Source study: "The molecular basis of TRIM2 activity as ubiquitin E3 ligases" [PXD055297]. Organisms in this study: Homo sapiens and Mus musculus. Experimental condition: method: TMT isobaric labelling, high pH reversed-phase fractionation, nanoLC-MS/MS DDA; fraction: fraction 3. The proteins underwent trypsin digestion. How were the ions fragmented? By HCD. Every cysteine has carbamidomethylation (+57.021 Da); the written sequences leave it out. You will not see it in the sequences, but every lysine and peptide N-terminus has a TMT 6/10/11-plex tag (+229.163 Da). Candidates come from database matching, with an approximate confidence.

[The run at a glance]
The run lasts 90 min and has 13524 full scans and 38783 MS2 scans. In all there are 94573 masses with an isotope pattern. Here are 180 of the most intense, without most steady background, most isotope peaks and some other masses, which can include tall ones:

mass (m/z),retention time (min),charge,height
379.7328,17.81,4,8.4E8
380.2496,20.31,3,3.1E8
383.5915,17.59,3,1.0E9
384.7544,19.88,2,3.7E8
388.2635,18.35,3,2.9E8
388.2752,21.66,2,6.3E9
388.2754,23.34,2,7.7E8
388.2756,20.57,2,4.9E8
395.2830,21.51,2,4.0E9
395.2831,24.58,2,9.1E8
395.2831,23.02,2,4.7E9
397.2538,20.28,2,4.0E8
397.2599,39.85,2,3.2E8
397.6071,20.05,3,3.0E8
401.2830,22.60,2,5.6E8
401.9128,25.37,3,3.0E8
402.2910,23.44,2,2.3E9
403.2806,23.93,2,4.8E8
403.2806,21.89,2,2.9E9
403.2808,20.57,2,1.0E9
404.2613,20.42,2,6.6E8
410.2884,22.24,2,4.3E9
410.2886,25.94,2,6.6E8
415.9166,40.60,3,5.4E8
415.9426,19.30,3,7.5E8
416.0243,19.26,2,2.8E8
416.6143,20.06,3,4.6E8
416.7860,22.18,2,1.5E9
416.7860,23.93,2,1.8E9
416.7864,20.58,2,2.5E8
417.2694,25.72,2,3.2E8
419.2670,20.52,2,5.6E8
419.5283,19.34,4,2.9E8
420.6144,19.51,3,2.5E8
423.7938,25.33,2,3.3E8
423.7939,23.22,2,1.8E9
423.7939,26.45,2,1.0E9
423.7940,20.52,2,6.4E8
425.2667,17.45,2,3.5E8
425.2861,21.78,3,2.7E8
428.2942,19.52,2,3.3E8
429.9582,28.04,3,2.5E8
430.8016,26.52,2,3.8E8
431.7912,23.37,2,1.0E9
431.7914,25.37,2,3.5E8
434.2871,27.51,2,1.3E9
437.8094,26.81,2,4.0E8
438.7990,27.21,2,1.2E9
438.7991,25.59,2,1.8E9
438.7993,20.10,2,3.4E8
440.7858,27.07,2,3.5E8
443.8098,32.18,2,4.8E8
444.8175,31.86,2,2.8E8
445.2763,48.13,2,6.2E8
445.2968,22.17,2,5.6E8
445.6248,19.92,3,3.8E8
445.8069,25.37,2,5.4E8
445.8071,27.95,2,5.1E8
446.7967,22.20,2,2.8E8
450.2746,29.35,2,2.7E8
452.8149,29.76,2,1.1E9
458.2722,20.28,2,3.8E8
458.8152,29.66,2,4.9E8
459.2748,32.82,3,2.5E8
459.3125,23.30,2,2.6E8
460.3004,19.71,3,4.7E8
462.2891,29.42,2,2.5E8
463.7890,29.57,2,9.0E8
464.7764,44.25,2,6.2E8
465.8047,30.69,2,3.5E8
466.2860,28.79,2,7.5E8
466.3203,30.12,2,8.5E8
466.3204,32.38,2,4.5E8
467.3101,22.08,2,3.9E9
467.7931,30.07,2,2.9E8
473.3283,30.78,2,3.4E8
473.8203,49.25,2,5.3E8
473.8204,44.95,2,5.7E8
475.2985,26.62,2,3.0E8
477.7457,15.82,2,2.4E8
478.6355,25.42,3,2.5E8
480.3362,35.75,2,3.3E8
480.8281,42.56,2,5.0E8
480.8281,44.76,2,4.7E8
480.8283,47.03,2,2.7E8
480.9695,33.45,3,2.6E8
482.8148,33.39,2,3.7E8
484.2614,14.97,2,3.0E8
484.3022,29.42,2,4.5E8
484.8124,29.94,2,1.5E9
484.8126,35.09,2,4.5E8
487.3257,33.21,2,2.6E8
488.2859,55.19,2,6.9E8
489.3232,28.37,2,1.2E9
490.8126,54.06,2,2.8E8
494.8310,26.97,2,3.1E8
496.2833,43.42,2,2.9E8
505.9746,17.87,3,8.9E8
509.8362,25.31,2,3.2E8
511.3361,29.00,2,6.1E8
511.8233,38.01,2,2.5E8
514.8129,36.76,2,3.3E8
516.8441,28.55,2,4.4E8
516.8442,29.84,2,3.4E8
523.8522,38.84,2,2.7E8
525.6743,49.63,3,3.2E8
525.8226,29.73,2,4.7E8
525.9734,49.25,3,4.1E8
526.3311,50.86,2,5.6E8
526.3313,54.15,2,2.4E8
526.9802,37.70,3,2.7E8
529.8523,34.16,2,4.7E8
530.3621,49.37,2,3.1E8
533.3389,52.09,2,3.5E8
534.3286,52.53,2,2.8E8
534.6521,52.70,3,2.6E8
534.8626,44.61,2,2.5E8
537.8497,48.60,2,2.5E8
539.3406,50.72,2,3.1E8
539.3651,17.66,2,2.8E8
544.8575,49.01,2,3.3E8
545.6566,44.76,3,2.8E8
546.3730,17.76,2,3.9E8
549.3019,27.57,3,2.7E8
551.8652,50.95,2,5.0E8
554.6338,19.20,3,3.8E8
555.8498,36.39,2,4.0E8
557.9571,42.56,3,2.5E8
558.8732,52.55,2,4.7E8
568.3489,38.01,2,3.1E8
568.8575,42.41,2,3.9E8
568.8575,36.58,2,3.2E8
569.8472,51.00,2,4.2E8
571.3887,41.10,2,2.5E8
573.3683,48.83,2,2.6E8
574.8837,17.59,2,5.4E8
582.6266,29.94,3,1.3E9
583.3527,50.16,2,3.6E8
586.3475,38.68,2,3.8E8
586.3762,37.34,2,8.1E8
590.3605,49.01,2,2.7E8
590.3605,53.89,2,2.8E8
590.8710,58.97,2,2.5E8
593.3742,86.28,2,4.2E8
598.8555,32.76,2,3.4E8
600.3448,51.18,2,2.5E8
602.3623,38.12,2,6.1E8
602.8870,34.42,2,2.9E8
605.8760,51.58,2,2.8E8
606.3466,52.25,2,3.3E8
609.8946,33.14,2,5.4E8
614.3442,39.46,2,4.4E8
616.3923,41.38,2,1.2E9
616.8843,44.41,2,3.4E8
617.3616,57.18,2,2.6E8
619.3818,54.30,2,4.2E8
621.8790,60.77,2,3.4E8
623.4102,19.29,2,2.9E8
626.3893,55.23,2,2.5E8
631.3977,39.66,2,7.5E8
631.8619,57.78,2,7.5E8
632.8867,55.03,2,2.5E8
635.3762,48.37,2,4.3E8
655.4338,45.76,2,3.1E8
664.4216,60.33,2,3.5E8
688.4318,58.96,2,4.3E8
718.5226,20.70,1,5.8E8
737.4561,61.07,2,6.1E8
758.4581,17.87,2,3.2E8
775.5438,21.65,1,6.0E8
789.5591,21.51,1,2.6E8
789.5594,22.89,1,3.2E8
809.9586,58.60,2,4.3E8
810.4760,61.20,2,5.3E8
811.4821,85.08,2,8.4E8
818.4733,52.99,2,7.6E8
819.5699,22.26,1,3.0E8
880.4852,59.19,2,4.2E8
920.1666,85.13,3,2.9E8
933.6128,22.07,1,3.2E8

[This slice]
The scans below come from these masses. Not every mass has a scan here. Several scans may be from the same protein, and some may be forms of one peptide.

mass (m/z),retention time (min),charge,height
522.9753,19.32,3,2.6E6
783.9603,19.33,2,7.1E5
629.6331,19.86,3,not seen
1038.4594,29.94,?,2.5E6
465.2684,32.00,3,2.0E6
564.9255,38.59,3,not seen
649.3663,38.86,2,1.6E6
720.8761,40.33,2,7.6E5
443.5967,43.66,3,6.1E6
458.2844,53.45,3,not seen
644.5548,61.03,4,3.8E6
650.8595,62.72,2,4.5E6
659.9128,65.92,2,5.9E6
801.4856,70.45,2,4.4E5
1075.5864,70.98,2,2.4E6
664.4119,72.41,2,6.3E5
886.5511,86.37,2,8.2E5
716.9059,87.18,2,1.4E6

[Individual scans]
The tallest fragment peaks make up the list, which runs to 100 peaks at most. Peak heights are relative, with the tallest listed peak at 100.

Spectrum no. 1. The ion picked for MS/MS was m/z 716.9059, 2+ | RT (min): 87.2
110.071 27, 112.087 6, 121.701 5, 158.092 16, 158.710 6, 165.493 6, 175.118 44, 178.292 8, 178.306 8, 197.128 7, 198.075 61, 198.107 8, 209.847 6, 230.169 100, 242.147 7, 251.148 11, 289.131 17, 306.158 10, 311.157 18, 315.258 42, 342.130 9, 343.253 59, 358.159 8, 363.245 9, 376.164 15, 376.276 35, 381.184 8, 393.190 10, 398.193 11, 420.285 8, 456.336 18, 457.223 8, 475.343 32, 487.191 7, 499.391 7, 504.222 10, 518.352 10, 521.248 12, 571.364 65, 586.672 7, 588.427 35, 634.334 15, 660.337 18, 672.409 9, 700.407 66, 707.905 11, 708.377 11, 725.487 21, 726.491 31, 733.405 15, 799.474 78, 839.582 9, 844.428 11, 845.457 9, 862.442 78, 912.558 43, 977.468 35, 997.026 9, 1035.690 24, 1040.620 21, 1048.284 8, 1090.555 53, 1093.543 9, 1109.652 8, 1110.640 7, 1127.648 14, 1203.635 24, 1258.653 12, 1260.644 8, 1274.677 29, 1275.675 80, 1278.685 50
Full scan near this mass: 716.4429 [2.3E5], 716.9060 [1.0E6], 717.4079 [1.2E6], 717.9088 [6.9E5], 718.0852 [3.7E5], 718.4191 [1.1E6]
Matched peaks: immonium R-NH3 (112.087); y1-NH3 (158.092); y1 (175.118); intact tag (230.169); int. IQ (242.147); y2-NH3 (289.131); y2 (306.158); a1 (315.258); b1 (343.253); int. LDE (358.159); y3-NH3 (376.164); y3 (393.190); b2 (456.336); y4-NH3 (504.222); y4 (521.248); b3 (571.364); y5 (634.334); a4 (672.409); b4 (700.407); y6 (733.405); b5 (799.474); y7-H2O (844.428); y7 (862.442); b6 (912.558); y8 (977.468); b7 (1040.620); y9 (1090.555); b8 (1127.648)
Sequences that fit: {"LLDEVIQSMR": 0.99}
From: Exosome complex component RRP43 (Exosc8, Q9D753)

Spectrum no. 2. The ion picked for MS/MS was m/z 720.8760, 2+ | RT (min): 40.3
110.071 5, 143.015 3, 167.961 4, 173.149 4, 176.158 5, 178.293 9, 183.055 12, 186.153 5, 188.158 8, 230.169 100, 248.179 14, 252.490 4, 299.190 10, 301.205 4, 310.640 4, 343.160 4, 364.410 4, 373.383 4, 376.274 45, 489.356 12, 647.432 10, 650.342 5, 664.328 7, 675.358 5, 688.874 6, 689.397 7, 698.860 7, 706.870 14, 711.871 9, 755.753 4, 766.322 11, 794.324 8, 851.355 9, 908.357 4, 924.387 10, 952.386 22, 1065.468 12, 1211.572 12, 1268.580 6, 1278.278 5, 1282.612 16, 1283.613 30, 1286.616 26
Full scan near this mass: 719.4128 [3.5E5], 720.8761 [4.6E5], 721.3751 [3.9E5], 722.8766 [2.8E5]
Matched peaks: no assignments
Sequences that fit: not identified

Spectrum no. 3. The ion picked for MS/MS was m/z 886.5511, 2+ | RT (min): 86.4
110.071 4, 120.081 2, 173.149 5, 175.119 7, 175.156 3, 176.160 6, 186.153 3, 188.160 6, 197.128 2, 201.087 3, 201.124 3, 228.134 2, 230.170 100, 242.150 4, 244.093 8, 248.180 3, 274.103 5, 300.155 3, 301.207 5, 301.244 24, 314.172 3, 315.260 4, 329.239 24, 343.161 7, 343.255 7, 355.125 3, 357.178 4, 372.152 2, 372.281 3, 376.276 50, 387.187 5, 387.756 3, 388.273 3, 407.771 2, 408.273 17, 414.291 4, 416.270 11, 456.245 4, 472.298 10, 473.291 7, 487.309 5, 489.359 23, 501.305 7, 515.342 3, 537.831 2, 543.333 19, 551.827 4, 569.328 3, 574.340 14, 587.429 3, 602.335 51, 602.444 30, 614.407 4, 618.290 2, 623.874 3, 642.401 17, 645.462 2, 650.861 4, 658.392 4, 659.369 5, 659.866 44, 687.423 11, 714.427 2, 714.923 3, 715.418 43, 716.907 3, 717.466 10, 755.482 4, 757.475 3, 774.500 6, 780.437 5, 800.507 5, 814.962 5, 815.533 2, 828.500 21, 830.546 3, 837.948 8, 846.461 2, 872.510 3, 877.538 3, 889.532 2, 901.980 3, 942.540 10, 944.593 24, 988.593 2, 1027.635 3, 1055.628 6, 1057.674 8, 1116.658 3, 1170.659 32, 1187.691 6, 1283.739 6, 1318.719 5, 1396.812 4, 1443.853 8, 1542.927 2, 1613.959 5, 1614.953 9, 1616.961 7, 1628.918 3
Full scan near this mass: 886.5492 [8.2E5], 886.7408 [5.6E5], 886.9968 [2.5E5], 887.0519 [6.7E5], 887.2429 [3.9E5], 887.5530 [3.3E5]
Matched peaks: int. IGG (228.134); intact tag (230.170); int. SGE (274.103); int. GEL (300.155); a1 (301.244); b1 (329.239); int. GGLD (343.161); y1 (376.276); int. SGEL (387.187); a2 (388.273); b2 (416.270); b3 (473.291); y2 (489.359); a4 (574.340); b4 (602.335); y3 (602.444); a5 (687.423); b5 (715.418); y4 (717.466); a6 (800.507); b6 (828.500); y5 (830.546); prec-H2O++ (877.538); b8 (942.540); y7 (944.593); a9 (1027.635); b9 (1055.628); y8 (1057.674); b10 (1170.659); b11 (1283.739); b12 (1396.812); y12 (1443.853)
Sequences that fit: {"VSGELIGGLDIIK": 0.99}
From: Glutaredoxin-3 (Glrx3, Q9CQM9)

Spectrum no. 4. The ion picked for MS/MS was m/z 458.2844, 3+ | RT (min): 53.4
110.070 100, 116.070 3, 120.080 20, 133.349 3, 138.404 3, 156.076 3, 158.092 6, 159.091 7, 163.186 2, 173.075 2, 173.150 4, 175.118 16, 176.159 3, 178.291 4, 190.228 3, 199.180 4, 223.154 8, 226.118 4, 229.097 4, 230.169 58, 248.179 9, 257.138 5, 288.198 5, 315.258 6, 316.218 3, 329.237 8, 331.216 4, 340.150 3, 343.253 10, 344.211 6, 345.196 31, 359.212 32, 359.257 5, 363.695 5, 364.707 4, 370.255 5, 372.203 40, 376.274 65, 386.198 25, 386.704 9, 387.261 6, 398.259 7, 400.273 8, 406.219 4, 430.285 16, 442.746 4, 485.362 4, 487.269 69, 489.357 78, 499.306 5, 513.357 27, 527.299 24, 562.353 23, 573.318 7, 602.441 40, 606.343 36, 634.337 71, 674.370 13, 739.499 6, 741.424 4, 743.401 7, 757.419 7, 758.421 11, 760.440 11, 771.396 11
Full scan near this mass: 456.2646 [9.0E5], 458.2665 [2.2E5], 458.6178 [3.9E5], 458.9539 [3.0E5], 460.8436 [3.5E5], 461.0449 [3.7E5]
Matched peaks: immonium H (110.070); immonium F (120.080); intact tag (230.169); a1 (331.216); b1 (359.212); y4++ (370.255); y1 (376.274); b4++ (386.198); b5++ (442.746); b2 (487.269); y2 (489.357); y6-NH3++ (499.306); y3 (602.441); a3 (606.343); b3 (634.337); y4 (739.499); a4 (743.401); b4 (771.396)
Sequences that fit: {"EQFHLLK": 0.98}
From: Uronyl 2-sulfotransferase (Ust, Q8BUB6)

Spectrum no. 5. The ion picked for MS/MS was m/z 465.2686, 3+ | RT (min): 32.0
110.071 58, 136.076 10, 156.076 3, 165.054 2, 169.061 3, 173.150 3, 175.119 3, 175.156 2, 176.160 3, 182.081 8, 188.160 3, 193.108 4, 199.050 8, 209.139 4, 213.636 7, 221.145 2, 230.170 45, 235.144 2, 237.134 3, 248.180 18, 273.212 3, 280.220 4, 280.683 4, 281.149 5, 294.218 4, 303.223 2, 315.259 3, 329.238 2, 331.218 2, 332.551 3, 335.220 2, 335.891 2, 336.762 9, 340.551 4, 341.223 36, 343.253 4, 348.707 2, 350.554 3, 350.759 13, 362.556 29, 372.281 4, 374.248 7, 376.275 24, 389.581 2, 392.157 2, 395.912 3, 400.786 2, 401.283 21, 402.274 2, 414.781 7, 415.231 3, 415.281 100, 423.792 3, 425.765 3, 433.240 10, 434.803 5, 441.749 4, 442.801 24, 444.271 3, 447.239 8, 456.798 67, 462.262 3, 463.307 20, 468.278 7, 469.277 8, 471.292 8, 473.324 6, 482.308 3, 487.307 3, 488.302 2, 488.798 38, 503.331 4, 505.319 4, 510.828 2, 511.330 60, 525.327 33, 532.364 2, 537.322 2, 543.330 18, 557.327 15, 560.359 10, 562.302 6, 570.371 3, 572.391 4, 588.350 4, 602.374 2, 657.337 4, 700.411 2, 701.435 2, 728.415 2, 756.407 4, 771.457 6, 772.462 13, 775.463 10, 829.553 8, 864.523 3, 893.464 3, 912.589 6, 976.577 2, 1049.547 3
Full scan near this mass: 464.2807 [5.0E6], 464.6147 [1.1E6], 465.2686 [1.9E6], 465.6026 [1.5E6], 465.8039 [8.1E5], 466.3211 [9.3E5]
Matched peaks: immonium H (110.071); immonium Y (136.076); y1 (182.081); intact tag (230.170); y2 (281.149); b1++ (294.218); b2++ (350.759); b3++ (415.281); b4++ (488.798); b5++ (557.327); b3 (829.553); b4-CH4SO (912.589)
Sequences that fit: {"KLEM[Oxidation]HVY": 0.98}
From: Cleavage and polyadenylation specificity factor subunit 3 (Cpsf3, Q9QXK7)

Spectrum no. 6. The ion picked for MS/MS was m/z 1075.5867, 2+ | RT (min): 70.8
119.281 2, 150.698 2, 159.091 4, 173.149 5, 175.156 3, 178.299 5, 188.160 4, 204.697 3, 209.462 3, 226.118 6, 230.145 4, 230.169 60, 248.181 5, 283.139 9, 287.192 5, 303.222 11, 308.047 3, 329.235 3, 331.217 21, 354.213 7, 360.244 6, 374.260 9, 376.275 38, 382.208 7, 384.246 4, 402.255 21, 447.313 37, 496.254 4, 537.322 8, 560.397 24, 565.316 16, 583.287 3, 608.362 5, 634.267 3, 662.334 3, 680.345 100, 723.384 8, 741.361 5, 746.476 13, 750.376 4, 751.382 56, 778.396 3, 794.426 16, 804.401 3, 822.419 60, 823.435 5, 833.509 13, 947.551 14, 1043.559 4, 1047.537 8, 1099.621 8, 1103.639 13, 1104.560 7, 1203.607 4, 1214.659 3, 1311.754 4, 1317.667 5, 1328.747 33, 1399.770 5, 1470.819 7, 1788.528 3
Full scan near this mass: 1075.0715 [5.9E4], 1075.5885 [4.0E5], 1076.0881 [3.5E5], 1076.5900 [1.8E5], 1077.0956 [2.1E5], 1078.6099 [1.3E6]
Matched peaks: immonium W (159.091); int. PQ (226.118); intact tag (230.169); int. PQG (283.139); a1 (303.222); b1 (331.217); a2 (374.260); y1 (376.275); int. PQGV (382.208); b2-H2O (384.246); b2 (402.255); y2 (447.313); int. PQGVN (496.254); a3 (537.322); y3 (560.397); b3 (565.316); int. PQGVNS (583.287); b4-H2O (662.334); b4 (680.345); a5 (723.384); y4 (746.476); b5 (751.382); a6 (794.426); b6-H2O (804.401); b6 (822.419); y5 (833.509); y6 (947.551); b8 (1047.537); y8 (1103.639); b9 (1104.560); b11 (1317.667); y10 (1328.747); y12 (1470.819)
Sequences that fit: {"TAYDAAPQGVNSWLAK": 0.99}
From: NIF3-like protein 1 (Nif3l1, Q9EQ80)

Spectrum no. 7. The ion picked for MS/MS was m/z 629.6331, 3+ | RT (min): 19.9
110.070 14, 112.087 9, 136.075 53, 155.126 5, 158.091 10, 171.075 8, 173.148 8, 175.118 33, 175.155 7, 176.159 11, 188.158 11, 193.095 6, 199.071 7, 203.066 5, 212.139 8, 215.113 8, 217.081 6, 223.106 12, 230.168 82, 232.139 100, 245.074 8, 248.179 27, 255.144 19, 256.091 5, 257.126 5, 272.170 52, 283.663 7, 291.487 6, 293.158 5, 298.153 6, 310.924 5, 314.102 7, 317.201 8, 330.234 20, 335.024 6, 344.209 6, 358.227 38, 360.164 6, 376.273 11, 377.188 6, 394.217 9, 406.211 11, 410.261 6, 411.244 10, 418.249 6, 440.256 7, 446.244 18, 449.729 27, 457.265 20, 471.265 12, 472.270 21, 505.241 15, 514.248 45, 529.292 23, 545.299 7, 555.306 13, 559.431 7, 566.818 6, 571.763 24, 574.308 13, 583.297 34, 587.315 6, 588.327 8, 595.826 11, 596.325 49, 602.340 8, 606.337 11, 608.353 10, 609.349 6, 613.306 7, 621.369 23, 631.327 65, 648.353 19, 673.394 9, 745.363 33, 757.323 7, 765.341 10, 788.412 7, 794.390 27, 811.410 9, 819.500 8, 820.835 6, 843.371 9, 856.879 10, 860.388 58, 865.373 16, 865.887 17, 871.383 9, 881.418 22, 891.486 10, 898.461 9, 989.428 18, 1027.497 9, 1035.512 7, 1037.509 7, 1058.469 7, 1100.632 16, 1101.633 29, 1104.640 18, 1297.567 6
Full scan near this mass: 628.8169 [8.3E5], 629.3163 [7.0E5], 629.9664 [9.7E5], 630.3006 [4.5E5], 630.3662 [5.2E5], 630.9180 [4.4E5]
Matched peaks: immonium R-NH3 (112.087); immonium Y (136.075); y1-NH3 (158.091); y1 (175.118); int. TD-H2O (199.071); int. TD (217.081); intact tag (230.168); int. DE (245.074); y2-NH3 (255.144); y2 (272.170); a1 (330.234); b1 (358.227); int. GYR (377.188); y6++ (406.211); y3-H2O (410.261); y3-NH3 (411.244); y7++ (449.729); b2 (472.270); y8-H2O++ (505.241); y8++ (514.248); b3 (529.292); y9++ (571.763); y4-NH3 (574.308); b4-NH3 (613.306); y5-NH3 (631.327); y5 (648.353); b5 (745.363); y13++ (765.341); y6-NH3 (794.390); y6 (811.410); b6-NH3 (843.371); b13++ (856.879); b6 (860.388); y7-NH3 (881.418); y7 (898.461); b7 (989.428); y8 (1027.497); b8-H2O (1058.469)
Sequences that fit: {"QNGTDDESYGYRPR": 0.99}
From: FRY like transcription coactivator (Fryl, F8VQ05)

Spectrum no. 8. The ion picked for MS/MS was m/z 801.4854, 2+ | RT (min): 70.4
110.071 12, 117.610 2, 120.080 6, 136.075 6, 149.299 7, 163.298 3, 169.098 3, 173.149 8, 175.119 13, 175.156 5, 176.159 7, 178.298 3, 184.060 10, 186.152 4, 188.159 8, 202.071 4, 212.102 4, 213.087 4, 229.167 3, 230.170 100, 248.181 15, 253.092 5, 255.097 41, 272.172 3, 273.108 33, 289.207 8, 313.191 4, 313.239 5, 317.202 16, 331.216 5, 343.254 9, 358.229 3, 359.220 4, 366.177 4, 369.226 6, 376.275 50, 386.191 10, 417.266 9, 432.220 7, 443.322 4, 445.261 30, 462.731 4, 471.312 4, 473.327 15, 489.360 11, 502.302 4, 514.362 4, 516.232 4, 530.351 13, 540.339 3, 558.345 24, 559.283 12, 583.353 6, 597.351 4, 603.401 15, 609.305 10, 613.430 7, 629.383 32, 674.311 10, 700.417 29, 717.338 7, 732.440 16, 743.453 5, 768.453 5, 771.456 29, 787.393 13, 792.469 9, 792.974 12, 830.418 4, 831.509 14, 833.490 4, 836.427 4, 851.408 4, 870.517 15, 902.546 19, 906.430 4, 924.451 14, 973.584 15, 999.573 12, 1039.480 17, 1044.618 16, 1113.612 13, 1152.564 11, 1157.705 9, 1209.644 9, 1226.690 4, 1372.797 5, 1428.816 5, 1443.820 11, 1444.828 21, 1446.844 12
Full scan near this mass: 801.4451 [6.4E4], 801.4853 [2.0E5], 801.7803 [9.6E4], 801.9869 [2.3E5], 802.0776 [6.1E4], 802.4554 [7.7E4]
Matched peaks: intact tag (230.170); a1 (289.207); b1 (317.202); y1 (376.275); a2 (417.266); b2 (445.261); y2 (489.360); a3 (530.351); b3-H2O (540.339); b3 (558.345); y3 (603.401); b4 (629.383); b5 (700.417); y4 (732.440); b6 (771.456); prec-H2O++ (792.469); prec-NH3++ (792.974); y5 (831.509); b7 (870.517); y6 (902.546); y7 (973.584); b8 (999.573); y8 (1044.618); b9 (1113.612); y9 (1157.705); b10-NH3 (1209.644); b10 (1226.690)
Sequences that fit: {"SQLAAAVENLK": 0.99}
From: Exocyst complex component 3 (Exoc3, Q6KAR6)

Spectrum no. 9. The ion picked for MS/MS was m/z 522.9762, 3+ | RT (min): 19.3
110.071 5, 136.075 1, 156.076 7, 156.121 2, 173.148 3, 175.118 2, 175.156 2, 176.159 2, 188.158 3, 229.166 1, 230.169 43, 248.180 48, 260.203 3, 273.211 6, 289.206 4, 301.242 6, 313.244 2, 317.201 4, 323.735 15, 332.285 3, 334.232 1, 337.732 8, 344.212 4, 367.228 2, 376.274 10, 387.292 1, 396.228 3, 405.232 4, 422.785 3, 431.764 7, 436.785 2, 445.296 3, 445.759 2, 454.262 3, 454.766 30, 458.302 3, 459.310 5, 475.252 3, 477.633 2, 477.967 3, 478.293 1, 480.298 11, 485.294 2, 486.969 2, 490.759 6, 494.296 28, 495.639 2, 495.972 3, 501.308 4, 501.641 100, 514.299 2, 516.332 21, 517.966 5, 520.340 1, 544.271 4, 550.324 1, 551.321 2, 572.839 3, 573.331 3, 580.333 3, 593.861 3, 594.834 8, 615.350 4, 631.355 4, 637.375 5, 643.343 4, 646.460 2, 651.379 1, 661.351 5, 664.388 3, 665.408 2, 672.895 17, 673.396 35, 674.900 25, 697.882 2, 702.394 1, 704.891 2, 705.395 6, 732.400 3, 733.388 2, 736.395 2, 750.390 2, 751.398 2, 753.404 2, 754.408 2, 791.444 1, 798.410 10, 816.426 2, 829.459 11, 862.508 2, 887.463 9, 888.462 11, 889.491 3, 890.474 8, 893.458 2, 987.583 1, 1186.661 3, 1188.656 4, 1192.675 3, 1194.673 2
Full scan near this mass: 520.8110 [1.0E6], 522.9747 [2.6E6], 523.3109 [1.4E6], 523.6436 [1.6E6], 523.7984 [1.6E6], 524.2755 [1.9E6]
Matched peaks: intact tag (230.169); a1 (289.206); b1 (317.201); b2++ (337.732); y1 (376.274); b4++ (436.785); y2-CH4SO (459.310); b5-H2O++ (485.294); b5++ (494.296); prec-CH4SO+++ (501.641); y3-CH4SO (516.332); y3 (580.333); y4-CH4SO (631.355); a2 (646.460); y6-CH4SO (829.459); y6 (893.458); b5 (987.583)
Sequences that fit: {"SKPTDGM[Oxidation]K": 0.90}
From: Kynurenine--oxoglutarate transaminase 3 (Kyat3, Q71RI9)

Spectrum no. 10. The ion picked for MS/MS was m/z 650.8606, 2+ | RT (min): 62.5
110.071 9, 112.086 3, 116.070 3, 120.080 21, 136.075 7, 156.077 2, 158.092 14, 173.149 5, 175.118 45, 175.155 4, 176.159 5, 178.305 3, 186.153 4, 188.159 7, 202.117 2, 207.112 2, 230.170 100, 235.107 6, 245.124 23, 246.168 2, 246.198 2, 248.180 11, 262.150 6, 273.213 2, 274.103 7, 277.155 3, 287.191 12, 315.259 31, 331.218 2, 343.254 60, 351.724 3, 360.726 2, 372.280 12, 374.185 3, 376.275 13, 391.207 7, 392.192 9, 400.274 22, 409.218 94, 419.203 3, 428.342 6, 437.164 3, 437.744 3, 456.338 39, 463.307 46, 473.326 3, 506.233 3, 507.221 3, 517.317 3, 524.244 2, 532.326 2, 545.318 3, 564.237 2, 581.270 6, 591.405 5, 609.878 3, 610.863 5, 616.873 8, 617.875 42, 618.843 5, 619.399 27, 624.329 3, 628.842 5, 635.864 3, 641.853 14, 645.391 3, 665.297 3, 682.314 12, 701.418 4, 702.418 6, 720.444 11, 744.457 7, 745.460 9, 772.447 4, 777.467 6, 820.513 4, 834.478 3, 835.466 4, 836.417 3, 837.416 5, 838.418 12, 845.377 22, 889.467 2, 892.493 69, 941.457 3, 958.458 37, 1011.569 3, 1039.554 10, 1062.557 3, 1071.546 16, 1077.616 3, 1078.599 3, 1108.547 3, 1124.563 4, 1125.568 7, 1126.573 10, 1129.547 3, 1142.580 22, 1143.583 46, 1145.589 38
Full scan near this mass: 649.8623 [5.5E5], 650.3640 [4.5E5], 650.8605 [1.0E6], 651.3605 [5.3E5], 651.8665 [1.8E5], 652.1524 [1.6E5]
Matched peaks: immonium R-NH3 (112.086); immonium F (120.080); immonium Y (136.075); y1-NH3 (158.092); y1 (175.118); int. FS-CO (207.112); intact tag (230.170); int. FS (235.107); y2-NH3 (245.124); y2 (262.150); int. TGD (274.103); int. LY (277.155); a1 (315.259); b1 (343.254); y3-H2O (391.207); y3-NH3 (392.192); y3 (409.218); a2 (428.342); int. YTGD (437.164); b2 (456.338); y4-H2O (506.233); y4-NH3 (507.221); y4 (524.244); y5-NH3 (564.237); y5 (581.270); a3 (591.405); b3 (619.399); prec-H2O++ (641.853); y6 (682.314); b4 (720.444); b5 (777.467); y7 (845.377); b6 (892.493); y8 (958.458); a7 (1011.569); b7 (1039.554)
Sequences that fit: {"LLYTGDFSR": 0.99}
From: Cleavage and polyadenylation specificity factor subunit 3 (Cpsf3, Q9QXK7)

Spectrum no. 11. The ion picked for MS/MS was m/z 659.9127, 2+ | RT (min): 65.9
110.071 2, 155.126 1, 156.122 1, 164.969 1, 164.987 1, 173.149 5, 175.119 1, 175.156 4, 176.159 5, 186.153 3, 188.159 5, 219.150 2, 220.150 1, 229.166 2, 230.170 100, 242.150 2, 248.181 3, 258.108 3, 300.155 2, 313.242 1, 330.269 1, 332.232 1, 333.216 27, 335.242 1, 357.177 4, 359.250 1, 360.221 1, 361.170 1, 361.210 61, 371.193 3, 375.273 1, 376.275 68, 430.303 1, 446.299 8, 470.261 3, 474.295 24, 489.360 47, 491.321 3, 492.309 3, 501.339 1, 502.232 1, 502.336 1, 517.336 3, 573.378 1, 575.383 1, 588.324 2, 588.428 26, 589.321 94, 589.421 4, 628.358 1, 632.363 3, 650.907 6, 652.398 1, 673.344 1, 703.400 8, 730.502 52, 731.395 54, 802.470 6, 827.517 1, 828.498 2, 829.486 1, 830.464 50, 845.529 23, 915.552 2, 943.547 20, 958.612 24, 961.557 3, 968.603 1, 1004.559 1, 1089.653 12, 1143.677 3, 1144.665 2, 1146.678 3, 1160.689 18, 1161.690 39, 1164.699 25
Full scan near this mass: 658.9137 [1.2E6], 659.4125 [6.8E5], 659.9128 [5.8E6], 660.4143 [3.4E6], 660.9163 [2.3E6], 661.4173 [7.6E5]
Matched peaks: intact tag (230.170); int. AAV (242.150); int. DAA (258.108); int. LDA (300.155); a1 (333.216); int. DAAV (357.177); y1-NH3 (359.250); b1 (361.210); int. LDAA (371.193); y1 (376.275); a2 (446.299); b2 (474.295); y2 (489.360); y3 (588.428); b3 (589.321); prec-H2O++ (650.907); a5 (703.400); y5 (730.502); b5 (731.395); a6 (802.470); y6-H2O (827.517); y6-NH3 (828.498); b6 (830.464); y6 (845.529); a7 (915.552); b7 (943.547); y7 (958.612)
Sequences that fit: {"MLDAAVIK": 0.99}
From: Serrate RNA effector molecule homolog (Srrt, Q99MR6)

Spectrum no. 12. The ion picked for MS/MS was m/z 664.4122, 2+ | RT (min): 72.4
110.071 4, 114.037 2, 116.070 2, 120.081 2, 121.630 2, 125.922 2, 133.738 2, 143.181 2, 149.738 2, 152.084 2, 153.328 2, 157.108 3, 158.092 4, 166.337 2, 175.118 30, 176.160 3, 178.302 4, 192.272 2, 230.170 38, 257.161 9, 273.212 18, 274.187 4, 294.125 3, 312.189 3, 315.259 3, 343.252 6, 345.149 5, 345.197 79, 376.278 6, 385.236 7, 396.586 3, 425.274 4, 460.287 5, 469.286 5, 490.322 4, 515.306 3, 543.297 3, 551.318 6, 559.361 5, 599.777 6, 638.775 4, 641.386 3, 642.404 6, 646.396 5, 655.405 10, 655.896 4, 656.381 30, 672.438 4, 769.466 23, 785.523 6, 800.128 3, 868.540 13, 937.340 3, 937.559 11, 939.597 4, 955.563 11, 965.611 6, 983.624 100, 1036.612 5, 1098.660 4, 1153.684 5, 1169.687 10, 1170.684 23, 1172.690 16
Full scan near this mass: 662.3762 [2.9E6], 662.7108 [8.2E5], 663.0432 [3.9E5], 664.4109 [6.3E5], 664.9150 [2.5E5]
Matched peaks: y1-H2O (157.108); y1-NH3 (158.092); y1 (175.118); intact tag (230.170); y2-NH3 (257.161); y2 (274.187); int. PTL (312.189); b1 (345.197); int. PTLL (425.274); y4 (460.287); a3 (515.306); b3 (543.297); y5 (559.361); prec-H2O++ (655.405); prec-NH3++ (655.896); b4 (656.381); y6 (672.438); b5 (769.466); y7 (785.523); b6 (868.540); b7-H2O (937.559); b7 (955.563); y9-H2O (965.611); y9 (983.624)
Sequences that fit: {"DPTLLVSVVR": 0.99}
From: Exocyst complex component 3 (Exoc3, Q6KAR6)

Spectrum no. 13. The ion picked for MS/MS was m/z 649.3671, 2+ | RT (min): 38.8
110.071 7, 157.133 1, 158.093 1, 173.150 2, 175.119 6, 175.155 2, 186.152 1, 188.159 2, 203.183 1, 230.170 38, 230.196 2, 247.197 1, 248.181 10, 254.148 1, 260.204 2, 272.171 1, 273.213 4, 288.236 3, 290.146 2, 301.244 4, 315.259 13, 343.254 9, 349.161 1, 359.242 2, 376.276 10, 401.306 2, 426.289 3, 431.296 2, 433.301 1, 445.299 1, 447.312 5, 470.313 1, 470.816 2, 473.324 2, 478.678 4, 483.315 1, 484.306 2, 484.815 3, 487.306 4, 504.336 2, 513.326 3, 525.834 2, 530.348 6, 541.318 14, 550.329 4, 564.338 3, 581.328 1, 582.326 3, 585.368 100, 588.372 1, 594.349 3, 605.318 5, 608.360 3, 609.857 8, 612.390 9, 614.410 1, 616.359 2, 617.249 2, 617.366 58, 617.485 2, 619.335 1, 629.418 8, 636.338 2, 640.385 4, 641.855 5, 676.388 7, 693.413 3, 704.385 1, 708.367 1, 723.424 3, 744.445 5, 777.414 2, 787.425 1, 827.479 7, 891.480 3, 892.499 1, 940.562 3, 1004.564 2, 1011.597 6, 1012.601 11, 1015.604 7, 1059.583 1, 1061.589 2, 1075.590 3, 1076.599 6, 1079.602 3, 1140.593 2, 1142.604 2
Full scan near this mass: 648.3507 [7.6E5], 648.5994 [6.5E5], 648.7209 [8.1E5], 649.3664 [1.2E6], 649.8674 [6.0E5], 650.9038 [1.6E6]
Matched peaks: intact tag (230.170); a1 (315.259); b1 (343.254); y1 (376.276); b2-CH4SO (426.289); y2 (447.312); y3-CH4SO (530.348); b3-CH4SO (541.318); y3 (594.349); b3 (605.318); prec-CH4SO++ (617.366); y4-CH4SO (629.418); b4-CH4SO (640.385); y4-NH3 (676.388); y4 (693.413); b4 (704.385); y5-CH4SO (744.445); b5-CH4SO (787.425); y6-CH4SO (891.480)
Sequences that fit: {"LM[Oxidation]DVM[Oxidation]AK": 0.90}
From: Splicing factor 3A subunit 3 (Sf3a3, Q9D554)

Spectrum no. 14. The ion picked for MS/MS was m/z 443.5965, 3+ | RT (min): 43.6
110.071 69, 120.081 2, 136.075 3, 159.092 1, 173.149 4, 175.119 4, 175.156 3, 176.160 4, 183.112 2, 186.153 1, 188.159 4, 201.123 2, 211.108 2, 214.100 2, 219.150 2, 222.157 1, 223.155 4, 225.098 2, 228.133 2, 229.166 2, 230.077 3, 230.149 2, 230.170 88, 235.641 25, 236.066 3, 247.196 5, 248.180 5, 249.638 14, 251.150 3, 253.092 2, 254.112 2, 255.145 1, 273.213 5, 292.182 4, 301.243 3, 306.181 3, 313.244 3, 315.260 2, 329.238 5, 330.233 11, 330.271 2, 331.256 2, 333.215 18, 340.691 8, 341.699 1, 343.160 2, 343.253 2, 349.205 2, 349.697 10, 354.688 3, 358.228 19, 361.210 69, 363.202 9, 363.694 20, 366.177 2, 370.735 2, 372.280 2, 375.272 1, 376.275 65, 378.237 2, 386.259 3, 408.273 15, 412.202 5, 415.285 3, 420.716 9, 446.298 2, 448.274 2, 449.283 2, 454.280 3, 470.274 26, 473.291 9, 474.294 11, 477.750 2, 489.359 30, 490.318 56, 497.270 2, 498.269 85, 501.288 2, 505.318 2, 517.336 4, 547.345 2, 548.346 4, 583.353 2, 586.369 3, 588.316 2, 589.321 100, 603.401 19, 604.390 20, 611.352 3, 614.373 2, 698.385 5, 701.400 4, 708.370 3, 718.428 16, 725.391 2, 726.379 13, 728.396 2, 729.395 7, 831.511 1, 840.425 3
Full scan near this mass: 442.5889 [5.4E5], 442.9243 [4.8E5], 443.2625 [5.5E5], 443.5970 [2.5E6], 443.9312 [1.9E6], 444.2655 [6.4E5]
Matched peaks: immonium H (110.071); int. HI-CO (223.155); int. IN (228.133); int. ND (230.077); intact tag (230.170); b2++ (249.638); int. HI (251.150); b3++ (306.181); a1 (333.215); int. IND (343.160); b4-NH3++ (354.688); b1 (361.210); b4++ (363.202); y1 (376.275); b5-NH3++ (412.202); b5++ (420.716); a2 (470.274); y2 (489.359); b2 (498.269); a3 (583.353); y3-H2O (586.369); y3 (604.390); b3 (611.352); y4-NH3 (701.400); b4-NH3 (708.370); y4 (718.428); b4 (725.391); y5 (831.511); b5 (840.425)
Sequences that fit: {"MHINDLK": 0.99}
From: Friend virus susceptibility protein 1 (Fv1, P70213)

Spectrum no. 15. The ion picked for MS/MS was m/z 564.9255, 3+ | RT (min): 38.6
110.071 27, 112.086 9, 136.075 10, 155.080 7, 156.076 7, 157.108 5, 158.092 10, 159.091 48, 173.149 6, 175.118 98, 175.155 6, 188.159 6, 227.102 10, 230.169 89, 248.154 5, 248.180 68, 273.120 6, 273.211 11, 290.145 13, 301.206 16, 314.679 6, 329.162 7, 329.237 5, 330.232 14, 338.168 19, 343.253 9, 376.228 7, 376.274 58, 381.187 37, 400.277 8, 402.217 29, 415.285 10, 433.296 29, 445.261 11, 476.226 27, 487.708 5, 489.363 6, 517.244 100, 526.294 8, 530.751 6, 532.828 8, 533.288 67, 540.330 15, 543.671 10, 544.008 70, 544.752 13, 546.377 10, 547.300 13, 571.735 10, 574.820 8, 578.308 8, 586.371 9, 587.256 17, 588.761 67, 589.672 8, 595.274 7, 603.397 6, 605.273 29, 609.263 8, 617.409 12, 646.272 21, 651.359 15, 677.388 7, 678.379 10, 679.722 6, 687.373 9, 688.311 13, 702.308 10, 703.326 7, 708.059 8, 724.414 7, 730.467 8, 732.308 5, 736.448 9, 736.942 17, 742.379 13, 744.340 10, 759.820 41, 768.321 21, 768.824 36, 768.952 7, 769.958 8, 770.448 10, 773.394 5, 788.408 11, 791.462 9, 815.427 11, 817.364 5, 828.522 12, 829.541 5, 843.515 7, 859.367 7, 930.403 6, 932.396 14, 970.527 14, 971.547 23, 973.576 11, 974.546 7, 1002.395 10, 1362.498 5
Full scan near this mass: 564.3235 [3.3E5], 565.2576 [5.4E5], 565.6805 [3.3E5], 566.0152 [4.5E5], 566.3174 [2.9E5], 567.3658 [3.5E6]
Matched peaks: immonium R-NH3 (112.086); y1-H2O (157.108); y1-NH3 (158.092); immonium W (159.091); y1 (175.118); intact tag (230.169); y2-NH3 (273.120); y2 (290.145); y5++ (381.187); b2 (402.217); y3 (476.226); b3 (517.244); b7++ (544.752); y4-H2O (587.256); y8++ (588.761); y4 (605.273); b8++ (609.263); y9++ (646.272); b9++ (702.308); b4 (703.326); y5-NH3 (744.340); b10++ (759.820); b5 (817.364); y6-NH3 (859.367); b6 (932.396)
Sequences that fit: {"GDDWNDREWDR": 0.99}
From: Serrate RNA effector molecule homolog (Srrt, Q99MR6)

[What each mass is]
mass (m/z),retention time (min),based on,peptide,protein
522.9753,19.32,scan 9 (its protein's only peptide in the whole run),SKPTDGM[Oxidation]K,Kyat3 (rests on one peptide)
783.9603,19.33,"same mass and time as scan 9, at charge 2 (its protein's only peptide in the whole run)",SKPTDGM[Oxidation]K,Kyat3 (rests on one peptide)
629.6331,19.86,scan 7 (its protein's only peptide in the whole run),QNGTDDESYGYRPR,Fryl (rests on one peptide)
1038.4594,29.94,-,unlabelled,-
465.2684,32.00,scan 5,KLEM[Oxidation]HVY,Cpsf3
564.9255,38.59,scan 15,GDDWNDREWDR,Srrt
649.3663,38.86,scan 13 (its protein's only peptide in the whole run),LM[Oxidation]DVM[Oxidation]AK,Sf3a3 (rests on one peptide)
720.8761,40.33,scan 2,unlabelled,-
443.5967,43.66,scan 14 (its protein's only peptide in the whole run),MHINDLK,Fv1 (rests on one peptide)
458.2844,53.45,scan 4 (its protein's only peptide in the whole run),EQFHLLK,Ust (rests on one peptide)
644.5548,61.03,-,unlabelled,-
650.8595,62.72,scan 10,LLYTGDFSR,Cpsf3
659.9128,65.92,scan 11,MLDAAVIK,Srrt
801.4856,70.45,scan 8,SQLAAAVENLK,Exoc3
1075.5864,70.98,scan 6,TAYDAAPQGVNSWLAK,Nif3l1
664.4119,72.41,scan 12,DPTLLVSVVR,Exoc3
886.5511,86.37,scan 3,VSGELIGGLDIIK,Glrx3
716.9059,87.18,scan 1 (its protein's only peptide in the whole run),LLDEVIQSMR,Exosc8 (rests on one peptide)

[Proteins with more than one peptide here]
- Scans 5 and 10: 2 peptides of Cleavage and polyadenylation specificity factor subunit 3 (Cpsf3, Q9QXK7). These scans cover residues 174-182 and 604-610 of its 684 residues.
- Scans 8 and 12: 2 peptides of Exocyst complex component 3 (Exoc3, Q6KAR6). These scans cover residues 117-127 and 215-224 of its 755 residues.
- Scans 11 and 15: 2 peptides of Serrate RNA effector molecule homolog (Srrt, Q99MR6). These scans cover residues 35-45 and 249-256 of its 875 residues.